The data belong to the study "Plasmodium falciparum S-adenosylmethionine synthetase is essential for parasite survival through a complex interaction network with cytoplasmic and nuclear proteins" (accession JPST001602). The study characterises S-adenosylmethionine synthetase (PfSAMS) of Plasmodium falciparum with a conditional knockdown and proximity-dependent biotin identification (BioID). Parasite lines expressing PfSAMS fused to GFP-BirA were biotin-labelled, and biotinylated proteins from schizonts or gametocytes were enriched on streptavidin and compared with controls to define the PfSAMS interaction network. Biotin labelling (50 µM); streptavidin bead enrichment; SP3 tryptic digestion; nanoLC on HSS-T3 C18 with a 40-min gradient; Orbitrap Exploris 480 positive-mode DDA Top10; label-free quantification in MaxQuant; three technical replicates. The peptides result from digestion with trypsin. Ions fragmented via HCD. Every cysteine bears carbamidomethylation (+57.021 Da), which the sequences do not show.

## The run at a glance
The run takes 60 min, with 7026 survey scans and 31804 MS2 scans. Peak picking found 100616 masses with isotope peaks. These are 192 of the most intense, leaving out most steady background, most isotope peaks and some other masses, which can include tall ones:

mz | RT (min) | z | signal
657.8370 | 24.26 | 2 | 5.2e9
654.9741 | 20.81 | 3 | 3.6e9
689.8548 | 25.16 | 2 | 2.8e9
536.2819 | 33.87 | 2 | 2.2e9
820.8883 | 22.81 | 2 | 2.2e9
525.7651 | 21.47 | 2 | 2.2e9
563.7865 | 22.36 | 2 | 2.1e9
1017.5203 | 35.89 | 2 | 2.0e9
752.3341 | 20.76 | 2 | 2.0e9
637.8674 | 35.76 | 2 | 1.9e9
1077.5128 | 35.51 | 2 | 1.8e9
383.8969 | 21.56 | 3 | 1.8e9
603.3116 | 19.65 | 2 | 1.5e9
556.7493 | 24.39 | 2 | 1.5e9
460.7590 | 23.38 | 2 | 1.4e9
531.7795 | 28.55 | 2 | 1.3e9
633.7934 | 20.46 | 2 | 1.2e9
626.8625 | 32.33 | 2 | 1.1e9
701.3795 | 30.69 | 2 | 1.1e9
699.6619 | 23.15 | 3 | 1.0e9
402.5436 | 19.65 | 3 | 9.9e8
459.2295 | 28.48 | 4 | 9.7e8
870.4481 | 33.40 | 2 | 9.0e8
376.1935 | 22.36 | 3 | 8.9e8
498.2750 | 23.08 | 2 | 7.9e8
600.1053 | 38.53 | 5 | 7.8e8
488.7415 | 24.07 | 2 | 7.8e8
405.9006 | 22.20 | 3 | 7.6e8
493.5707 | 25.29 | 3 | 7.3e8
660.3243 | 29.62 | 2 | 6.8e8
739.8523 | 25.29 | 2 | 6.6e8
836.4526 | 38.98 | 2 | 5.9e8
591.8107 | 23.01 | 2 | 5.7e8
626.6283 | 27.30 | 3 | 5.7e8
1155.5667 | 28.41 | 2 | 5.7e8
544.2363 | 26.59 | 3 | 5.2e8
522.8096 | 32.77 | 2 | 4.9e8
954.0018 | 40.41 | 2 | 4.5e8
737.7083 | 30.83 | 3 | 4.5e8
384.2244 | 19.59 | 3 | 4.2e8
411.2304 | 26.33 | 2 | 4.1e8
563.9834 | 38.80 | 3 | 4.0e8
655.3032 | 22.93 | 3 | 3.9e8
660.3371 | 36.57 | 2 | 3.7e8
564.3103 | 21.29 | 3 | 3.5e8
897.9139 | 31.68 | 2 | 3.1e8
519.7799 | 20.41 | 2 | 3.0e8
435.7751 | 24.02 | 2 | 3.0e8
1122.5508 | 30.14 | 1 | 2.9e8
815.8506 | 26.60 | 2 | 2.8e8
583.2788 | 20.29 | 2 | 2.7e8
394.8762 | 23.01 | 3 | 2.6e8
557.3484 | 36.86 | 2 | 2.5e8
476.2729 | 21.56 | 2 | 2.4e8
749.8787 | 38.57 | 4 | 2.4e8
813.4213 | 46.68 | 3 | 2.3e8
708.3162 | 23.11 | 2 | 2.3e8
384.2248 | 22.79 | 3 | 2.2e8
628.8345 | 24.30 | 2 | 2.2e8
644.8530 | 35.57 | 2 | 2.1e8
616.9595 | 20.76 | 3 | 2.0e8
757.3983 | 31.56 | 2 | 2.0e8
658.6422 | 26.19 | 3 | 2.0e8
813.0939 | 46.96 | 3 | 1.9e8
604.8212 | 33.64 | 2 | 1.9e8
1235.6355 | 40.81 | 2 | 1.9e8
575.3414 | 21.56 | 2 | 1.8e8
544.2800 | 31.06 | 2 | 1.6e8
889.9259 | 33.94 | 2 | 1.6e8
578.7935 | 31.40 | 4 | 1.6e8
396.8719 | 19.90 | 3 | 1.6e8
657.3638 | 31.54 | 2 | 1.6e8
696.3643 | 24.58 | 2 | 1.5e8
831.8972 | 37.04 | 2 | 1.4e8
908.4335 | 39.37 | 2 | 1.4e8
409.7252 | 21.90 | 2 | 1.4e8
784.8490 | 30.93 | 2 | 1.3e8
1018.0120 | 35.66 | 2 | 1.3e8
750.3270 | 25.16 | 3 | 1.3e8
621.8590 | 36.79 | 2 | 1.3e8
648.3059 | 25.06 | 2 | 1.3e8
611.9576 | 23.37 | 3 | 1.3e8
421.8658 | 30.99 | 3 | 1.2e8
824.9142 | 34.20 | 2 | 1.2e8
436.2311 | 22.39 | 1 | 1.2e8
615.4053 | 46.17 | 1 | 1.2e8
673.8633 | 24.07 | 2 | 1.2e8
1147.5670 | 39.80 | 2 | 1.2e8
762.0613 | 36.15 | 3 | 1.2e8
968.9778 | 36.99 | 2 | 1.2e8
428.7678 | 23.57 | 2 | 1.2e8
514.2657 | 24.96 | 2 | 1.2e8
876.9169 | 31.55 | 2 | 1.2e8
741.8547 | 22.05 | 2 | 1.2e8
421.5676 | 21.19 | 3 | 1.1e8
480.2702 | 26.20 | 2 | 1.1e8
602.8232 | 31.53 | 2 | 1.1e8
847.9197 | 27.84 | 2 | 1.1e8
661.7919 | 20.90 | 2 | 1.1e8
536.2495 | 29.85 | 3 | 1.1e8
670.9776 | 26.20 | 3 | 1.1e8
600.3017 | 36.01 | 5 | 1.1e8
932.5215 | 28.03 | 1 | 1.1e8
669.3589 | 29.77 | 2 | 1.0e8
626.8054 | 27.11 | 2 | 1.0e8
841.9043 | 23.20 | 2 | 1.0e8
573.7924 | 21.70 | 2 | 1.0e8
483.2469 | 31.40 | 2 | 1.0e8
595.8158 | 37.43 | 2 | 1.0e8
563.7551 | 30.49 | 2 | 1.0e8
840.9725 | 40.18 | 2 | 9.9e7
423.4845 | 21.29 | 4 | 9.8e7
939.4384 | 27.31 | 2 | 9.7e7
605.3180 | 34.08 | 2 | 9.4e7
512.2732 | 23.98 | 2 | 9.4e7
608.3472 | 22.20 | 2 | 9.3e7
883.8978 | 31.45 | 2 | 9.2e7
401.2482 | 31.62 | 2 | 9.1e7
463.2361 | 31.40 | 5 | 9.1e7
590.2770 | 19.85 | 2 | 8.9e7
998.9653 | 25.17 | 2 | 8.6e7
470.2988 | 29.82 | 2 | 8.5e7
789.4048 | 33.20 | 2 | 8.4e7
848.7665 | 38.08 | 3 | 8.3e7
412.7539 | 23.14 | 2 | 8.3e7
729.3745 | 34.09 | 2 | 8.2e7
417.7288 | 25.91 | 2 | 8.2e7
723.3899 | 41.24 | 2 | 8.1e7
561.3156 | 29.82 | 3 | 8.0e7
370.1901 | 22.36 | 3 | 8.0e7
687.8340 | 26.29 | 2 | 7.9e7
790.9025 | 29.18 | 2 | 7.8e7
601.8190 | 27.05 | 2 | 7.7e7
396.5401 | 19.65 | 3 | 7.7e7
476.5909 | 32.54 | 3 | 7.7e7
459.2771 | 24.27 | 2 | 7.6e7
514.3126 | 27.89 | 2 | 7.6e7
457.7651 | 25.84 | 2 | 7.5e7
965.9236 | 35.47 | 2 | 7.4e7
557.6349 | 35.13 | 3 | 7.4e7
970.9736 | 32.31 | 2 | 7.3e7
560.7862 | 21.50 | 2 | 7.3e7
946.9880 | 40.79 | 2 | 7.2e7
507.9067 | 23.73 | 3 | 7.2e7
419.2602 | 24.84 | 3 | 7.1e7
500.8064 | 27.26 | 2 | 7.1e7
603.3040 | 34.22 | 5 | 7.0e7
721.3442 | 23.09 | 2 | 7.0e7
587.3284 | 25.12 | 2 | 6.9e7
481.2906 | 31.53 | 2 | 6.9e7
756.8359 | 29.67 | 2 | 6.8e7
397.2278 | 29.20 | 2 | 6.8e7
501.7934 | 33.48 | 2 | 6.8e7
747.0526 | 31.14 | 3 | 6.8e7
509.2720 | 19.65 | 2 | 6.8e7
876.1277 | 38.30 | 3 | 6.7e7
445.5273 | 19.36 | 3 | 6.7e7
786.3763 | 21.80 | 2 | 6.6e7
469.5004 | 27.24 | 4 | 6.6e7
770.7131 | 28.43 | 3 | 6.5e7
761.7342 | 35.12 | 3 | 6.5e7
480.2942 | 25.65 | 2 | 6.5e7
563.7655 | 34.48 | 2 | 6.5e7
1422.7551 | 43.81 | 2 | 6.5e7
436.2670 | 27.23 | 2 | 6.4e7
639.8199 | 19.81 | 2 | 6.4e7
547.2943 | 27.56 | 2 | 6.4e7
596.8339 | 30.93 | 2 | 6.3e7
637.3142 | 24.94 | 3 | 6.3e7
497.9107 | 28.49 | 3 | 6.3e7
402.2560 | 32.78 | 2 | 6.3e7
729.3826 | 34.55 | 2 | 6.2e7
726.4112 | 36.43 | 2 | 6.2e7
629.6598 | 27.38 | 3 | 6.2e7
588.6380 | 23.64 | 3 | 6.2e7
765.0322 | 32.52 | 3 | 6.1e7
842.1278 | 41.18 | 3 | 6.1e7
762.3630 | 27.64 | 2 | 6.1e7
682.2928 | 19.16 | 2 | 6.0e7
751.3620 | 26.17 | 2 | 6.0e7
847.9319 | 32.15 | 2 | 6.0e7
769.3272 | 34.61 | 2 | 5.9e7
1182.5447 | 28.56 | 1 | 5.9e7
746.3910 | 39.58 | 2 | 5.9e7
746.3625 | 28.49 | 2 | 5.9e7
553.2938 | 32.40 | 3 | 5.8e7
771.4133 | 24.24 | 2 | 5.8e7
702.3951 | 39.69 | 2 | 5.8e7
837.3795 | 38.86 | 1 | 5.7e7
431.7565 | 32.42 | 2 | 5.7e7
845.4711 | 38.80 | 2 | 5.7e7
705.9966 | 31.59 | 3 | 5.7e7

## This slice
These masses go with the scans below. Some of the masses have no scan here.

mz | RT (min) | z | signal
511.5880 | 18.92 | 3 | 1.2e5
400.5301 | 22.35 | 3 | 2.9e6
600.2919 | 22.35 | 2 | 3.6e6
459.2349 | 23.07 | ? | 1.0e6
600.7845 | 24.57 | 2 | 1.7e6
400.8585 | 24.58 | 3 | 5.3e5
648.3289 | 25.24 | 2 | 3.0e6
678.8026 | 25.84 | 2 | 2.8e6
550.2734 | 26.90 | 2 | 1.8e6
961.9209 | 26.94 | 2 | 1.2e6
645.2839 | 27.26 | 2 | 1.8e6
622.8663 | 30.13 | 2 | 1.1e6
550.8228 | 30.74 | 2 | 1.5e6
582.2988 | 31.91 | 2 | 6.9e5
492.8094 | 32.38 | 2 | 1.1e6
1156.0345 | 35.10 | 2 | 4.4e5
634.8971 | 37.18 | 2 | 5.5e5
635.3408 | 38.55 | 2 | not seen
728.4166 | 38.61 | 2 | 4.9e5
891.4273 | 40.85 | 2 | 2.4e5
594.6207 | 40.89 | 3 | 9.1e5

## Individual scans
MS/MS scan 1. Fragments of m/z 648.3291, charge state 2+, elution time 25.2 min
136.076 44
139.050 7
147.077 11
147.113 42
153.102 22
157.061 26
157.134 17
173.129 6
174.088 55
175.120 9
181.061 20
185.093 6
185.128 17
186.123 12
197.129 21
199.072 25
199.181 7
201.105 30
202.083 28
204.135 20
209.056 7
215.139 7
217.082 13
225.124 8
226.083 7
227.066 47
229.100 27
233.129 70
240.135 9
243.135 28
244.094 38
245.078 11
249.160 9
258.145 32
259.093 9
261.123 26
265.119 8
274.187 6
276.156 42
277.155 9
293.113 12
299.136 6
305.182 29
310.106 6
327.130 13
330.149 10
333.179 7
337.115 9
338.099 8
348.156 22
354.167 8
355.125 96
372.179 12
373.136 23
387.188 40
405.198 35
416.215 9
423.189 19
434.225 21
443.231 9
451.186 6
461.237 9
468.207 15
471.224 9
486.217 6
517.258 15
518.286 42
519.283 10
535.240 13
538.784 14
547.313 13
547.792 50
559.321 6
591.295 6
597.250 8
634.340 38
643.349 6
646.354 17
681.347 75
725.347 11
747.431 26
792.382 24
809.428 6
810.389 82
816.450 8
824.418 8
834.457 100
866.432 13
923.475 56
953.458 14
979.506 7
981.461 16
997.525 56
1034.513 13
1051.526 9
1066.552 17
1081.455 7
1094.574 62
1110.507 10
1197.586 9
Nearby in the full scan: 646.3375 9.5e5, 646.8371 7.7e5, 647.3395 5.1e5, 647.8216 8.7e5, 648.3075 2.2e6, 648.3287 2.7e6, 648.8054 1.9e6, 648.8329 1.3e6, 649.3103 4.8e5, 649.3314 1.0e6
Shortlist: {"NSPYSLSIETGK": "99%"}
Assigned peaks: 834.457 y8 | 1094.574 y10 | 997.525 y9 | 174.088 a2 | 547.792 y10^2 | 136.076 Imm-Y | 147.113 y1 | 634.340 y6 | 305.182 y3 | 202.083 b2 | 747.431 y7 | 348.156 SPY internal | 434.225 y4 | 204.135 y2 | 538.784 y10-18^2 | 547.313 y5 | 186.123 y2-18 | 461.237 PYSL internal | 416.215 y4-18 | 816.450 y8-18 | 979.506 y9-18 | 299.136 b3

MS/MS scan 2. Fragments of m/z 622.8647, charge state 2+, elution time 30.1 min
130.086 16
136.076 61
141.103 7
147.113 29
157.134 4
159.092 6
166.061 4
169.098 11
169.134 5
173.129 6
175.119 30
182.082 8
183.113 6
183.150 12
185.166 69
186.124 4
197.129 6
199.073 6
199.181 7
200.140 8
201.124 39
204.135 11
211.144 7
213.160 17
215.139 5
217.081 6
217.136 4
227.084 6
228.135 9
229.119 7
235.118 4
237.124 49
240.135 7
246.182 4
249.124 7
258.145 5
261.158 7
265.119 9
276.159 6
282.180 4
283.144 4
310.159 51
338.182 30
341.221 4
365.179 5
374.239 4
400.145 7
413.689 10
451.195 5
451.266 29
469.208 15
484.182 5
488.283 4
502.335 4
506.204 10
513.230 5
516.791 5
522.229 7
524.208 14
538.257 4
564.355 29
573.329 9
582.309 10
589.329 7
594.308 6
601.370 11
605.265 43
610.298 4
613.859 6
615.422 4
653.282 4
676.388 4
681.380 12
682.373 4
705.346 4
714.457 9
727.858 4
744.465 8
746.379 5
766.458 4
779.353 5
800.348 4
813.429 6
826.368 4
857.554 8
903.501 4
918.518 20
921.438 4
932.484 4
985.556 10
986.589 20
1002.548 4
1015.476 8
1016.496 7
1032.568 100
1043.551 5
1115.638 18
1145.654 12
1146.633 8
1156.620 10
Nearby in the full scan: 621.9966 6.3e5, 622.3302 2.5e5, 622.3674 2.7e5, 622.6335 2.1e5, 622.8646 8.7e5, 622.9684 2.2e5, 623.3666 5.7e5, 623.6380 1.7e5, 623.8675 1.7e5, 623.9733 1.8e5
Shortlist: {"VINK(+226.08)IIYR": "90%"}
Assigned peaks: 1032.568 y6 | 185.166 a2 | 136.076 Imm-Y | 175.119 y1 | 338.182 y2 | 451.266 y3 | 564.355 y4 | 918.518 y5 | 213.160 b2 | 681.380 b4 | 1145.654 y7 | 582.309 INK(+226.08) internal | 573.329 y7^2 | 613.859 precursor-18^2 | 516.791 y6^2

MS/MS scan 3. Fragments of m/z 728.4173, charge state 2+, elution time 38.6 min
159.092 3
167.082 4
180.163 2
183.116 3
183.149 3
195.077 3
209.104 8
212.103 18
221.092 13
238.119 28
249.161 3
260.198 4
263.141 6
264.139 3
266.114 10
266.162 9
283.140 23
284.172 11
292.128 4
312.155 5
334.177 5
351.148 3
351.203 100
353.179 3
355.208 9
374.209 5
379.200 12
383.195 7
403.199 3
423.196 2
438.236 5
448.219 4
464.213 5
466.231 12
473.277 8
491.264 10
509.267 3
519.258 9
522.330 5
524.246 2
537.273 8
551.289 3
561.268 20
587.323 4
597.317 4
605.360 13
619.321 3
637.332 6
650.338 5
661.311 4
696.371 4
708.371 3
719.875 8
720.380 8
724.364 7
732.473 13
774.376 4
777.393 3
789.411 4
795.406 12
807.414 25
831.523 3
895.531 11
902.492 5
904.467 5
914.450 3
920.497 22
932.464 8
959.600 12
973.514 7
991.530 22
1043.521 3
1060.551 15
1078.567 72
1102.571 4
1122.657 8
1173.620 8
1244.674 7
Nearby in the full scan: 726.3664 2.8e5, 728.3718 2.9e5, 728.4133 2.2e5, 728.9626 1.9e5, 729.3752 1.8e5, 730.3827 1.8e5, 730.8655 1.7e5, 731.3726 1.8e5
Shortlist: {"YGIYGAVPIYVIK": "90%"}
Assigned peaks: 732.473 y6 | 221.092 b2 | 959.600 y9 | 1122.657 y10 | 724.364 b7 | 334.177 b3 | 522.330 y4 | 260.198 y2 | 696.371 a7 | 831.523 y7

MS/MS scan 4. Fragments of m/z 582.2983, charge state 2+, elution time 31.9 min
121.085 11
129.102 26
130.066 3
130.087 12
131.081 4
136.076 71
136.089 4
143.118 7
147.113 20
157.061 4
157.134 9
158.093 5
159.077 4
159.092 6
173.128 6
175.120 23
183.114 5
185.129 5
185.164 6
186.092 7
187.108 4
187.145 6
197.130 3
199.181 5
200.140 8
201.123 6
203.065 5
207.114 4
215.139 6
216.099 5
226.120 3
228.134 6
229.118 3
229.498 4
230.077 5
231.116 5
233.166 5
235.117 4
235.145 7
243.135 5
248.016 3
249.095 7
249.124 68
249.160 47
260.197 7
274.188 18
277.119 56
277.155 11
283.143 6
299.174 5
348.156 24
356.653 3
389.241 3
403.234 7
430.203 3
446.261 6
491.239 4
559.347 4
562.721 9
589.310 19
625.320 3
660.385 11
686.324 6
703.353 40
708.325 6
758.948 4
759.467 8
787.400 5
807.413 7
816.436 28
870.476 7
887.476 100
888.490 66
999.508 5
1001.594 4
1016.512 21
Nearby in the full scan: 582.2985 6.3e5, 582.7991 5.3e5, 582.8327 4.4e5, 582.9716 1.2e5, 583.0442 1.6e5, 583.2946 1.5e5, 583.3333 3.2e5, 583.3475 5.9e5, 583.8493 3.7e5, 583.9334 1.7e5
Shortlist: {"FEALNWEVR": "99%"}
Assigned peaks: 887.476 y7 | 249.124 a2 | 277.119 b2 | 703.353 y5 | 816.436 y6 | 348.156 b3 | 175.120 y1 | 1016.512 y8 | 589.310 y4 | 274.188 y2 | 157.134 AL-28 internal | 200.140 LN-28 internal | 403.234 y3 | 686.324 y5-17 | 201.123 EV-28 internal | 228.134 LN internal | 159.092 Imm-W | 158.093 y1-17 | 299.174 ALN internal | 185.129 AL internal | 229.118 EV internal

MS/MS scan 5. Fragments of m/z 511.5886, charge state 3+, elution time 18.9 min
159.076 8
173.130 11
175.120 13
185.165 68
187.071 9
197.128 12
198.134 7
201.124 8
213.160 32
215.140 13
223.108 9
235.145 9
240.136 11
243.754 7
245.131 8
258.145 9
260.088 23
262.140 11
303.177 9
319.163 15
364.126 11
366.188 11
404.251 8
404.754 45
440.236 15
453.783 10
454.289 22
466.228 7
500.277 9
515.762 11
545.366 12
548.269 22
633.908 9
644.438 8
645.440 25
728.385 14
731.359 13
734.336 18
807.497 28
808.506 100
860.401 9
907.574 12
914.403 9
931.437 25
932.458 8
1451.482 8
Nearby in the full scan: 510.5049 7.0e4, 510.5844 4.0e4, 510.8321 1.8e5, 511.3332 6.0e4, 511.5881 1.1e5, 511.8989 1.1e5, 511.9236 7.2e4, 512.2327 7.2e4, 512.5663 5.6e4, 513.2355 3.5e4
Shortlist: {"KEELLDAGETQGDK": "90%"}
Assigned peaks: 548.269 y5 | 734.336 y7 | 319.163 y3 | 728.385 b6 | 262.140 y2 | 240.136 b2-18 | 500.277 b4 | 258.145 b2

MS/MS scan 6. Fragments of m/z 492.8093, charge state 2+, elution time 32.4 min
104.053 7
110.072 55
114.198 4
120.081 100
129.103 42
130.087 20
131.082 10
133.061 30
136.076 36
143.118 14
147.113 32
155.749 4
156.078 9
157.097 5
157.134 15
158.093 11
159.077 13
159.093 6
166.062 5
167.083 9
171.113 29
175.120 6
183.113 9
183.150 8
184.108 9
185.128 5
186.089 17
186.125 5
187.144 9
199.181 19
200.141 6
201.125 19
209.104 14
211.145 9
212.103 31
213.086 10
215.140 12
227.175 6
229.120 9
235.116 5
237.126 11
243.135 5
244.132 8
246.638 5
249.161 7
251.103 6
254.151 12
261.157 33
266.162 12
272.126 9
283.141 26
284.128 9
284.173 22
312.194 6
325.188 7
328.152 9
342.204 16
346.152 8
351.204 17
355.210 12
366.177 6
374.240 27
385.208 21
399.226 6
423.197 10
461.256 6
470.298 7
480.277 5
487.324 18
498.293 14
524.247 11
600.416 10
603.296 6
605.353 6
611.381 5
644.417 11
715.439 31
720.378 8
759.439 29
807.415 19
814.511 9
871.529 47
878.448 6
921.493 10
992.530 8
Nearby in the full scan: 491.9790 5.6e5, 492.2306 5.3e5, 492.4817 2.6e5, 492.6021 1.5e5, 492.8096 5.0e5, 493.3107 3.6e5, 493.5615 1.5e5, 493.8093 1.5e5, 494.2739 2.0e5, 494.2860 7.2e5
Shortlist: {"IGVDILINK": "99%"}
Assigned peaks: 871.529 y8 | 129.103 y1-18 | 261.157 y2 | 147.113 y1 | 715.439 y6 | 171.113 b2 | 374.240 y3 | 385.208 b4 | 130.087 y1-17 | 487.324 y4 | 342.204 DIL internal | 498.293 b5 | 143.118 a2 | 600.416 y5 | 272.126 GVD internal | 814.511 y7 | 244.132 y2-17 | 470.298 y4-17 | 611.381 b6 | 480.277 b5-18

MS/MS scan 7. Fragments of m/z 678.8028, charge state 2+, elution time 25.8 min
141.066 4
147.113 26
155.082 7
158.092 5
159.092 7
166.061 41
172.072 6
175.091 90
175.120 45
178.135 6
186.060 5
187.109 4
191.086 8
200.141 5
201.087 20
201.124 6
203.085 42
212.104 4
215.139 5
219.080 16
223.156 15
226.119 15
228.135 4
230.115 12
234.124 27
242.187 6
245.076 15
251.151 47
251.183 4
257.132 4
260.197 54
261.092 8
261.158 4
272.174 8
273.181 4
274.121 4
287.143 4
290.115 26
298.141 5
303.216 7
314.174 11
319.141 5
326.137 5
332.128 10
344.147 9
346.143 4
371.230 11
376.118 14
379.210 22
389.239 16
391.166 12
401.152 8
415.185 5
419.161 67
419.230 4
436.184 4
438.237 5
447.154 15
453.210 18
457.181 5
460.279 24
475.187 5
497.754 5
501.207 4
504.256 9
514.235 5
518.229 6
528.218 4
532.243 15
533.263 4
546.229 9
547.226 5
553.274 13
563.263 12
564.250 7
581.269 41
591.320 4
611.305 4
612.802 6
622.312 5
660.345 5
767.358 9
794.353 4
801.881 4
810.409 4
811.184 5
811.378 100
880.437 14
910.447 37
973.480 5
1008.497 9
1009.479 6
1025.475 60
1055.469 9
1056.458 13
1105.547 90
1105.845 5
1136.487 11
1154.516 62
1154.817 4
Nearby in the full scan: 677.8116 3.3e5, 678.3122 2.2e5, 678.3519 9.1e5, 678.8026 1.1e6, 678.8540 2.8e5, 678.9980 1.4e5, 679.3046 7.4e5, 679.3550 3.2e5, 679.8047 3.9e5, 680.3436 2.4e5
Shortlist: {"AMEDVMVQYDR": "99%"}
Assigned peaks: 811.378 y6 | 175.091 a2 | 419.161 a4 | 1154.516 y9 | 1025.475 y8 | 175.120 y1 | 203.085 b2 | 581.269 y4 | 910.447 y7 | 453.210 y3 | 447.154 b4 | 376.118 MED internal | 563.263 y4-18 | 332.128 b3 | 344.147 EDV internal | 546.229 b5 | 518.229 a5 | 158.092 y1-17 | 326.137 EDV-18 internal | 475.187 MEDV internal | 436.184 y3-17 | 346.143 DVM internal | 794.353 y6-17 | 528.218 b5-18

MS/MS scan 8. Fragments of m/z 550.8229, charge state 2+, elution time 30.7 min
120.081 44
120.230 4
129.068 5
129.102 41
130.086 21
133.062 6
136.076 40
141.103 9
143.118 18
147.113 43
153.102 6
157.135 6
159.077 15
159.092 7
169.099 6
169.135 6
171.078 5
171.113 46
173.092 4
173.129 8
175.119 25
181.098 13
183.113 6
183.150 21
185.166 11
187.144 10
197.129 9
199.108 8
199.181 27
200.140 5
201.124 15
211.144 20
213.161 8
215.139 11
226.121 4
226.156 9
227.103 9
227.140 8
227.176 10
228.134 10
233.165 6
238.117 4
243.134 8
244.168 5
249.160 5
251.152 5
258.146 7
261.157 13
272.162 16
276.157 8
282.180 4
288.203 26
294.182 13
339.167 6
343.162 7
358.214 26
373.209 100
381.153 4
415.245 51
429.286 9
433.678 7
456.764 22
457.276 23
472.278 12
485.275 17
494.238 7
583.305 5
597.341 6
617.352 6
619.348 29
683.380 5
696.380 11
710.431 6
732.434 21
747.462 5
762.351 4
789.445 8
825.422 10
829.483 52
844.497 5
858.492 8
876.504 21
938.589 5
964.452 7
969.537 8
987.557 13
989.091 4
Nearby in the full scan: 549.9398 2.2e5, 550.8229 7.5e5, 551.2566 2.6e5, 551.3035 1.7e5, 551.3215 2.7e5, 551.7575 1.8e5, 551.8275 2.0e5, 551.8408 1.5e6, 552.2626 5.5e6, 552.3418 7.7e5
Shortlist: {"IGTPLFVPEK": "99%"}
Assigned peaks: 373.209 y3 | 829.483 y7 | 415.245 y7^2 | 171.113 b2 | 120.081 Imm-F | 147.113 y1 | 129.102 y1-18 | 619.348 y5 | 358.214 PLF internal | 456.764 y8-18^2 | 183.150 PL-28 internal | 130.086 y1-17 | 732.434 y6 | 211.144 PL internal | 143.118 a2 | 485.275 y9-18^2 | 272.162 b3 | 159.077 GT internal | 181.098 TP-18 internal | 987.557 y9 | 472.278 y4 | 227.103 PE internal | 197.129 VP internal | 276.157 y2 | 199.108 TP internal | 969.537 y9-18 | 258.146 y2-18 | 153.102 b2-18 | 169.135 VP-28 internal | 710.431 b7-18 | 244.168 a3 | 683.380 PLFVPE internal

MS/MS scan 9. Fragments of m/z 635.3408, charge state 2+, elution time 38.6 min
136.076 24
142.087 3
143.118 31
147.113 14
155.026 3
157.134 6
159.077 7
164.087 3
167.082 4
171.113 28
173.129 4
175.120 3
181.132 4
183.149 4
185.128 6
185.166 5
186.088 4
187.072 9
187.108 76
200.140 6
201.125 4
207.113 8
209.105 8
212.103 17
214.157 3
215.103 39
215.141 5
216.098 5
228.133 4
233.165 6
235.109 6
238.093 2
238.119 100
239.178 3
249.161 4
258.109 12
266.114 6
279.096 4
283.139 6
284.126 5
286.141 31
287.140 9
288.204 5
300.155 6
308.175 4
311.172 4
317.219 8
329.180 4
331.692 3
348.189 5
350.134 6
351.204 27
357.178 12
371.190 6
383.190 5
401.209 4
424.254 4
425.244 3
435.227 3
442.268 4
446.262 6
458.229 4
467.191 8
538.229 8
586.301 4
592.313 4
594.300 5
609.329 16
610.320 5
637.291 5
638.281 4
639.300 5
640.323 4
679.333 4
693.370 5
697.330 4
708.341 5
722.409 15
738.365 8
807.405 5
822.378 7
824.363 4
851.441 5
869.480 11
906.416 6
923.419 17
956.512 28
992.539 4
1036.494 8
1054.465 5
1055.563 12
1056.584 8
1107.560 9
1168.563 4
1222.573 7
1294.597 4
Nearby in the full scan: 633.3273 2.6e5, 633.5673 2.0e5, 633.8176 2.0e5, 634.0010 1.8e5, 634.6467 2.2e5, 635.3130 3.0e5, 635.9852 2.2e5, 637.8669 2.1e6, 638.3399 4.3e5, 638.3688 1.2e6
Shortlist: {"DVVSFIYEGIK": "99%"}
Assigned peaks: 187.108 a2 | 215.103 b2 | 956.512 y8 | 136.076 Imm-Y | 609.329 y5 | 722.409 y6 | 147.113 y1 | 869.480 y7 | 317.219 y3 | 446.262 y4 | 350.134 YEG internal | 300.155 EGI internal | 383.190 b4-18 | 401.209 b4

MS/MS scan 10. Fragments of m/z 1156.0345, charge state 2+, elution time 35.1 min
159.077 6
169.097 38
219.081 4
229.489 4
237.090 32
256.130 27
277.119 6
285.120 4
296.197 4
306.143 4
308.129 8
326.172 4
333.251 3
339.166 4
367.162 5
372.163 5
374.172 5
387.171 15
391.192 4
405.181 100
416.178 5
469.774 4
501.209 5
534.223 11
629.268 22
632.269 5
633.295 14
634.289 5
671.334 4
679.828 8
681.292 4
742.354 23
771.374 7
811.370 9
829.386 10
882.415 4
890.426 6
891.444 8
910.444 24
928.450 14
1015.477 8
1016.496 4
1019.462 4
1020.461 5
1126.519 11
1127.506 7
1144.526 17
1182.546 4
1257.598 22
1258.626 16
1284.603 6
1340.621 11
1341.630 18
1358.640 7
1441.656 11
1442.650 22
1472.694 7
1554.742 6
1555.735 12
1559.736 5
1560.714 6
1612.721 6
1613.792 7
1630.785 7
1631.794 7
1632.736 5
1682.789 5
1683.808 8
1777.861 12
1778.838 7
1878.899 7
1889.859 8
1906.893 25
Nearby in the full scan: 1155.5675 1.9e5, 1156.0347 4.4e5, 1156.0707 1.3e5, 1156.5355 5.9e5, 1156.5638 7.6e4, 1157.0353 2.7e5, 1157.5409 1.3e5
Shortlist: {"AYHEQLSVSEITNSAFEPASM": "99%"}
Assigned peaks: 405.181 y4 | 169.097 PA internal | 237.090 y2 | 256.130 PAS internal | 1906.893 b17 | 910.444 b8-18 | 742.354 b6 | 1257.598 b11 | 629.268 b5 | 1341.630 b12-17 | 1144.526 b10 | 387.171 y4-18 | 928.450 b8 | 1777.861 b16 | 534.223 y5 | 1126.519 b10-18 | 829.386 b7 | 811.370 b7-18 | 679.828 b12^2 | 308.129 y3 | 1889.859 b17-17 | 1015.477 b9 | 1127.506 b10-17 | 1358.640 b12 | 1631.794 b15 iso1 | 1472.694 b13 | 1878.899 a17 | 1630.785 b15 | 771.374 b14-18^2 | 159.077 SA internal | 277.119 FE internal | 372.163 b3 | 501.209 b4 | 1559.736 b14 | 374.172 FEP internal | 1682.789 y16 | 306.143 SAF internal | 219.081 y2-18 | 681.292 y6

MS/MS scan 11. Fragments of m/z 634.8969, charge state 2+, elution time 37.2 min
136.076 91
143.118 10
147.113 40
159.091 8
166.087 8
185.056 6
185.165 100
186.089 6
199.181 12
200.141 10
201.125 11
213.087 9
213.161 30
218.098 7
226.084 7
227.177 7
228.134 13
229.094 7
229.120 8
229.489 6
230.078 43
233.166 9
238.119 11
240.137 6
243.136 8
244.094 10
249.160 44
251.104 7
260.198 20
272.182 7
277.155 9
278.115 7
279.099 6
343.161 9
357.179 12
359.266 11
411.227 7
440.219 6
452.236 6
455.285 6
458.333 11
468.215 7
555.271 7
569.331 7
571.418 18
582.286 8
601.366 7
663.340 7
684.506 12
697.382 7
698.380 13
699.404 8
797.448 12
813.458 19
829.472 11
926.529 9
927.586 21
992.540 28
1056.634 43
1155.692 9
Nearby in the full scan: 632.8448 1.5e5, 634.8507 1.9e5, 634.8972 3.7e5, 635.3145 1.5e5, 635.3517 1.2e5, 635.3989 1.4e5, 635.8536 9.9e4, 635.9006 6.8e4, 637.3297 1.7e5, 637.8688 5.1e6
Shortlist: {"IVENEILVVLK": "99%"}
Assigned peaks: 185.165 a2 | 1056.634 y9 | 147.113 y1 | 213.161 b2 | 927.586 y8 | 260.198 y2 | 571.418 y5 | 698.380 b6 | 357.179 NEI internal | 684.506 y6 | 359.266 y3 | 458.333 y4 | 1155.692 y10 | 343.161 VEN internal | 455.285 y8-18^2

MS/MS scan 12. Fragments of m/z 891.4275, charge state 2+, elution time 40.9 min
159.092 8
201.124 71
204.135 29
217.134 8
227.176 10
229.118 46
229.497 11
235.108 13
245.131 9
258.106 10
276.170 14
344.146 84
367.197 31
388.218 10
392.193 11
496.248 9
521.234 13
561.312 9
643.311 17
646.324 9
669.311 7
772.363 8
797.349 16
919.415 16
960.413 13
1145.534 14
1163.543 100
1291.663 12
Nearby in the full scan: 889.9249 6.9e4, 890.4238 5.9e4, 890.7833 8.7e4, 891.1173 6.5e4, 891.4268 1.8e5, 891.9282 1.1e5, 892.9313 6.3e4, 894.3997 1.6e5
Shortlist: {"DIDFKPFFEFEYGK": "99%"}
Assigned peaks: 1163.543 y9 | 344.146 b3 | 201.124 a2 | 229.118 b2 | 367.197 y3 | 204.135 y2 | 643.311 y5 | 919.415 y7 | 797.349 PFFEFE internal | 276.170 FK internal | 1145.534 y9-18 | 646.324 y10^2 | 496.248 y4 | 245.131 PF internal | 772.363 y6 | 217.134 PF-28 internal

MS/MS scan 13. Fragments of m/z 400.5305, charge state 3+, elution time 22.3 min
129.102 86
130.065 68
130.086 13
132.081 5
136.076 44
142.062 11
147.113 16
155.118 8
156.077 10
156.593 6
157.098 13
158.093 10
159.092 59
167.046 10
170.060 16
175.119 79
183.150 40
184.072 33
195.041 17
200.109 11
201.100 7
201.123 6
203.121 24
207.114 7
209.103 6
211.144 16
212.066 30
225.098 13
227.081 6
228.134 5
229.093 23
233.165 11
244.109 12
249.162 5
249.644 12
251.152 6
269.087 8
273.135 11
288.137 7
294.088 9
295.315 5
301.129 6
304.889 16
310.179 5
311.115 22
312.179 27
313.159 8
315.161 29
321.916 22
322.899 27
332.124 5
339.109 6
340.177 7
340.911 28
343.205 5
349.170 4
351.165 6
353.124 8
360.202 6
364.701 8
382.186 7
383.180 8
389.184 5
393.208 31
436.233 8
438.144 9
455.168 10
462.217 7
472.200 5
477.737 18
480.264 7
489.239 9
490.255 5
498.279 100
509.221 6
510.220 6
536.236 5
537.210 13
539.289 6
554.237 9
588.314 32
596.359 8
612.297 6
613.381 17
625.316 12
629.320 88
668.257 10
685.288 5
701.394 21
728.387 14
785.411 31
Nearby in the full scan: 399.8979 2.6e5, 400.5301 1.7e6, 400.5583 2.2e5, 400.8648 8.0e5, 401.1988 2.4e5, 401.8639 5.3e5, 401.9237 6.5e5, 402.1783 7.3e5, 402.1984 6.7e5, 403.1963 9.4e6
Shortlist: {"NNWGVMVSHR": "99%"}
Assigned peaks: 498.279 y4 | 629.320 y5 | 129.102 GV-28 internal | 175.119 y1 | 159.092 Imm-W | 393.208 y7^2 | 785.411 y7 | 212.066 b2-17 | 315.161 y5^2 | 312.179 y2 | 229.093 b2 | 477.737 y8-17^2 | 728.387 y6 | 157.098 GV internal | 225.098 SH internal | 244.109 WG internal | 249.644 y4^2 | 200.109 y3^2 | 273.135 NW-28 internal | 158.093 y1-17 | 455.168 b4-17 | 554.237 b5-17 | 364.701 y6^2 | 382.186 y3-17 | 288.137 GVM internal | 480.264 y4-18 | 201.100 a2 | 156.593 y2^2 | 612.297 y5-17 | 301.129 NW internal | 472.200 b4

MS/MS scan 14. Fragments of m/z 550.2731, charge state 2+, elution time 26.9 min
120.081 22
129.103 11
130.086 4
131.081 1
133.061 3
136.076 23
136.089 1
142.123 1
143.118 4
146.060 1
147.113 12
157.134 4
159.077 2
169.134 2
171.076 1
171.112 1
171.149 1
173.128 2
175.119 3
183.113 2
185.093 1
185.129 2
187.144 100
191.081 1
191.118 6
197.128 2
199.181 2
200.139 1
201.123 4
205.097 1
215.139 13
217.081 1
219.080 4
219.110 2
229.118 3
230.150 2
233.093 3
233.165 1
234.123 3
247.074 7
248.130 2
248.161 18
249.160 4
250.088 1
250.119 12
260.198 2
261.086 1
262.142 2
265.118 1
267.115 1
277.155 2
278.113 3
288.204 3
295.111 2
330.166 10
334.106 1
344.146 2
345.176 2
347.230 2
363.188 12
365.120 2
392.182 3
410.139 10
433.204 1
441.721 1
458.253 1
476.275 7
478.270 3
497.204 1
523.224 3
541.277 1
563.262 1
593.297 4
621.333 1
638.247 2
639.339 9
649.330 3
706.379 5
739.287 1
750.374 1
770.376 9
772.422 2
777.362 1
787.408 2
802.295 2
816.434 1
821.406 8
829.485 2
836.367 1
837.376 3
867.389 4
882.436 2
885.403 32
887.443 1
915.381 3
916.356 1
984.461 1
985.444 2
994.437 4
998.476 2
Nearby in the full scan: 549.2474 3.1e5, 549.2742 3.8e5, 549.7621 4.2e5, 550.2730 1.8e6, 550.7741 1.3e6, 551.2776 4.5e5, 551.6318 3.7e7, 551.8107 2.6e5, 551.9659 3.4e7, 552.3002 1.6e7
Shortlist: {"TLDMYIDTK": "99%"}
Assigned peaks: 187.144 a2 | 885.403 y7 | 136.076 Imm-Y | 248.161 y2 | 215.139 b2 | 147.113 y1 | 363.188 y3 | 129.103 y1-18 | 330.166 b3 | 410.139 DMY internal | 770.376 y6 | 639.339 y5 | 247.074 DM internal | 476.275 y4 | 130.086 y1-17 | 867.389 y7-18 | 249.160 YI-28 internal | 201.123 LD-28 internal | 219.080 DM-28 internal | 392.182 YID internal | 523.224 LDMY internal | 229.118 LD internal | 197.128 b2-18 | 295.111 MY internal | 230.150 y2-18 | 345.176 y3-18 | 277.155 YI internal | 267.115 MY-28 internal | 217.081 DT internal

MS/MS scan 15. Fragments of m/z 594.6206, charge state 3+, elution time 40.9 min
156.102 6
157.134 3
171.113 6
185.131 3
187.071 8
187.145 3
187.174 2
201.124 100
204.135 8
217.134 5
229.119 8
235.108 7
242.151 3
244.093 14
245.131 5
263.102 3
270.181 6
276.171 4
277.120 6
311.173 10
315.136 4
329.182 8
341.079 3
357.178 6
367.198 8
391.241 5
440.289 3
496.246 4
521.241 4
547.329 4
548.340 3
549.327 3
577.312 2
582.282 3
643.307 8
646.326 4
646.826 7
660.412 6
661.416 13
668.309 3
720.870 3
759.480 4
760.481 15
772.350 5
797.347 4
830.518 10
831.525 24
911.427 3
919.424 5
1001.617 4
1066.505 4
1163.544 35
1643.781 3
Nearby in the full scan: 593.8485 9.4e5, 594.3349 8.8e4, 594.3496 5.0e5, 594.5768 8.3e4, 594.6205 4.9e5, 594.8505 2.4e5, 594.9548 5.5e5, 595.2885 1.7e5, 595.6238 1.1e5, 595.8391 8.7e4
The same neutral mass as scan 12, in a different charge state and at about the same time. Recurring here: that scan's y2, y3, y4, y5, y6, y7, y9 and y10^2.
Shortlist: {"DIDFKPFFEFEYGK": "99%"}
Assigned peaks: 201.124 a2 | 1163.544 y9 | 229.119 b2 | 367.198 y3 | 643.307 y5 | 204.135 y2 | 235.108 DF-28 internal | 277.120 FE internal | 217.134 PF-28 internal | 772.350 y6 | 245.131 PF internal | 919.424 y7 | 646.326 y10^2 | 521.241 PFFE internal | 276.171 FK internal | 1066.505 y8 | 496.246 y4 | 582.282 y9^2 | 263.102 DF internal | 668.309 PFFEF internal
Probable co-eluting peptide: ADGLAVIGVLMK [z=2] - 187.071 b2 | 244.093 b3 | 357.178 b4 | 391.241 y3 | 547.329 y5 | 660.412 y6 | 759.480 y7 | 830.518 y8

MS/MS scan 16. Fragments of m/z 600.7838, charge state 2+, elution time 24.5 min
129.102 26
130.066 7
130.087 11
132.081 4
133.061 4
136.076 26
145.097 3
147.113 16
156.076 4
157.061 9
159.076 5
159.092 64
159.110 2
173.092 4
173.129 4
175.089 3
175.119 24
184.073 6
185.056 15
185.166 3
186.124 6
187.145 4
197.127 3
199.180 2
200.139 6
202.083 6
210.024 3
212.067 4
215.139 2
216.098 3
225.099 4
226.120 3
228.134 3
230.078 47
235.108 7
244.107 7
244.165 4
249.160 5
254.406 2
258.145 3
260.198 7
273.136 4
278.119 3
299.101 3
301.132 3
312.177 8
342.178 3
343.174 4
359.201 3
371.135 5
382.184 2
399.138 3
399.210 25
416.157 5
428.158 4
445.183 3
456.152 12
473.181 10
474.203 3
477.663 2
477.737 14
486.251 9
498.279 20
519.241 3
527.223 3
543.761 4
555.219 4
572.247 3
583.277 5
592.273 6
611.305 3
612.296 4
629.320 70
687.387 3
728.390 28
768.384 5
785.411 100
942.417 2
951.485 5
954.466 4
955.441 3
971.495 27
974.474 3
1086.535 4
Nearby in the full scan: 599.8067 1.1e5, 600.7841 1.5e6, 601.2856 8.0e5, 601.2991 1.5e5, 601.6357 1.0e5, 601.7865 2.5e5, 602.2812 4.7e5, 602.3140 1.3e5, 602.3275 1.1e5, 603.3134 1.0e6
Relative to scan 13, the neutral mass is about 0.98 Da heavier. Shared peaks include that scan's y1, y2, y4, y5, y6 and y7. Shifted by that mass: that scan's b2 to 230.078, b4 to 473.181.
Shortlist: {"NN(+0.98)WGVMVSHR": "98%"}
Assigned peaks: 785.411 y7 | 629.320 y5 | 159.092 Imm-W | 230.078 b2 | 728.390 y6 | 971.495 y8 | 399.210 y3 | 175.119 y1 | 498.279 y4 | 477.737 y8-17^2 | 456.152 b4-17 | 473.181 b4 | 486.251 y8^2 | 312.177 y2 | 244.107 WG internal | 592.273 precursor-17^2 | 202.083 a2 | 768.384 y7-17 | 416.157 b3 | 543.761 y9^2 | 612.296 y5-17 | 555.219 b5-17 | 225.099 SH internal | 954.466 y8-17 | 212.067 b2-18 | 572.247 b5 | 445.183 a4 | 611.305 y5-18 | 382.184 y3-17

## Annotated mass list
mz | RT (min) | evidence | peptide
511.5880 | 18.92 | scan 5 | KEELLDAGETQGDK
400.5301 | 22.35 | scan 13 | NNWGVMVSHR
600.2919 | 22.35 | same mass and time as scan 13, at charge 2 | NNWGVMVSHR
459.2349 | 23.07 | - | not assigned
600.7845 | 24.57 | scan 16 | NN(+0.98)WGVMVSHR
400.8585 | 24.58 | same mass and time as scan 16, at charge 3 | NN(+0.98)WGVMVSHR
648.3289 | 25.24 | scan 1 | NSPYSLSIETGK
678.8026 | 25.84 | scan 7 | AMEDVMVQYDR
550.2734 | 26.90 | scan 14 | TLDMYIDTK
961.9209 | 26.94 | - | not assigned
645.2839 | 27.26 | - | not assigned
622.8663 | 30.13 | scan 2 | VINK(+226.08)IIYR
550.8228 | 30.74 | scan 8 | IGTPLFVPEK
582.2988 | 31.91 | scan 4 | FEALNWEVR
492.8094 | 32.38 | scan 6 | IGVDILINK
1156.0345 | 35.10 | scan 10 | AYHEQLSVSEITNSAFEPASM
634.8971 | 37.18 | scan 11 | IVENEILVVLK
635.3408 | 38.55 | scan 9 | DVVSFIYEGIK
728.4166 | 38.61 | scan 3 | YGIYGAVPIYVIK
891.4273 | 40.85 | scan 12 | DIDFKPFFEFEYGK
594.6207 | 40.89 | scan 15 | DIDFKPFFEFEYGK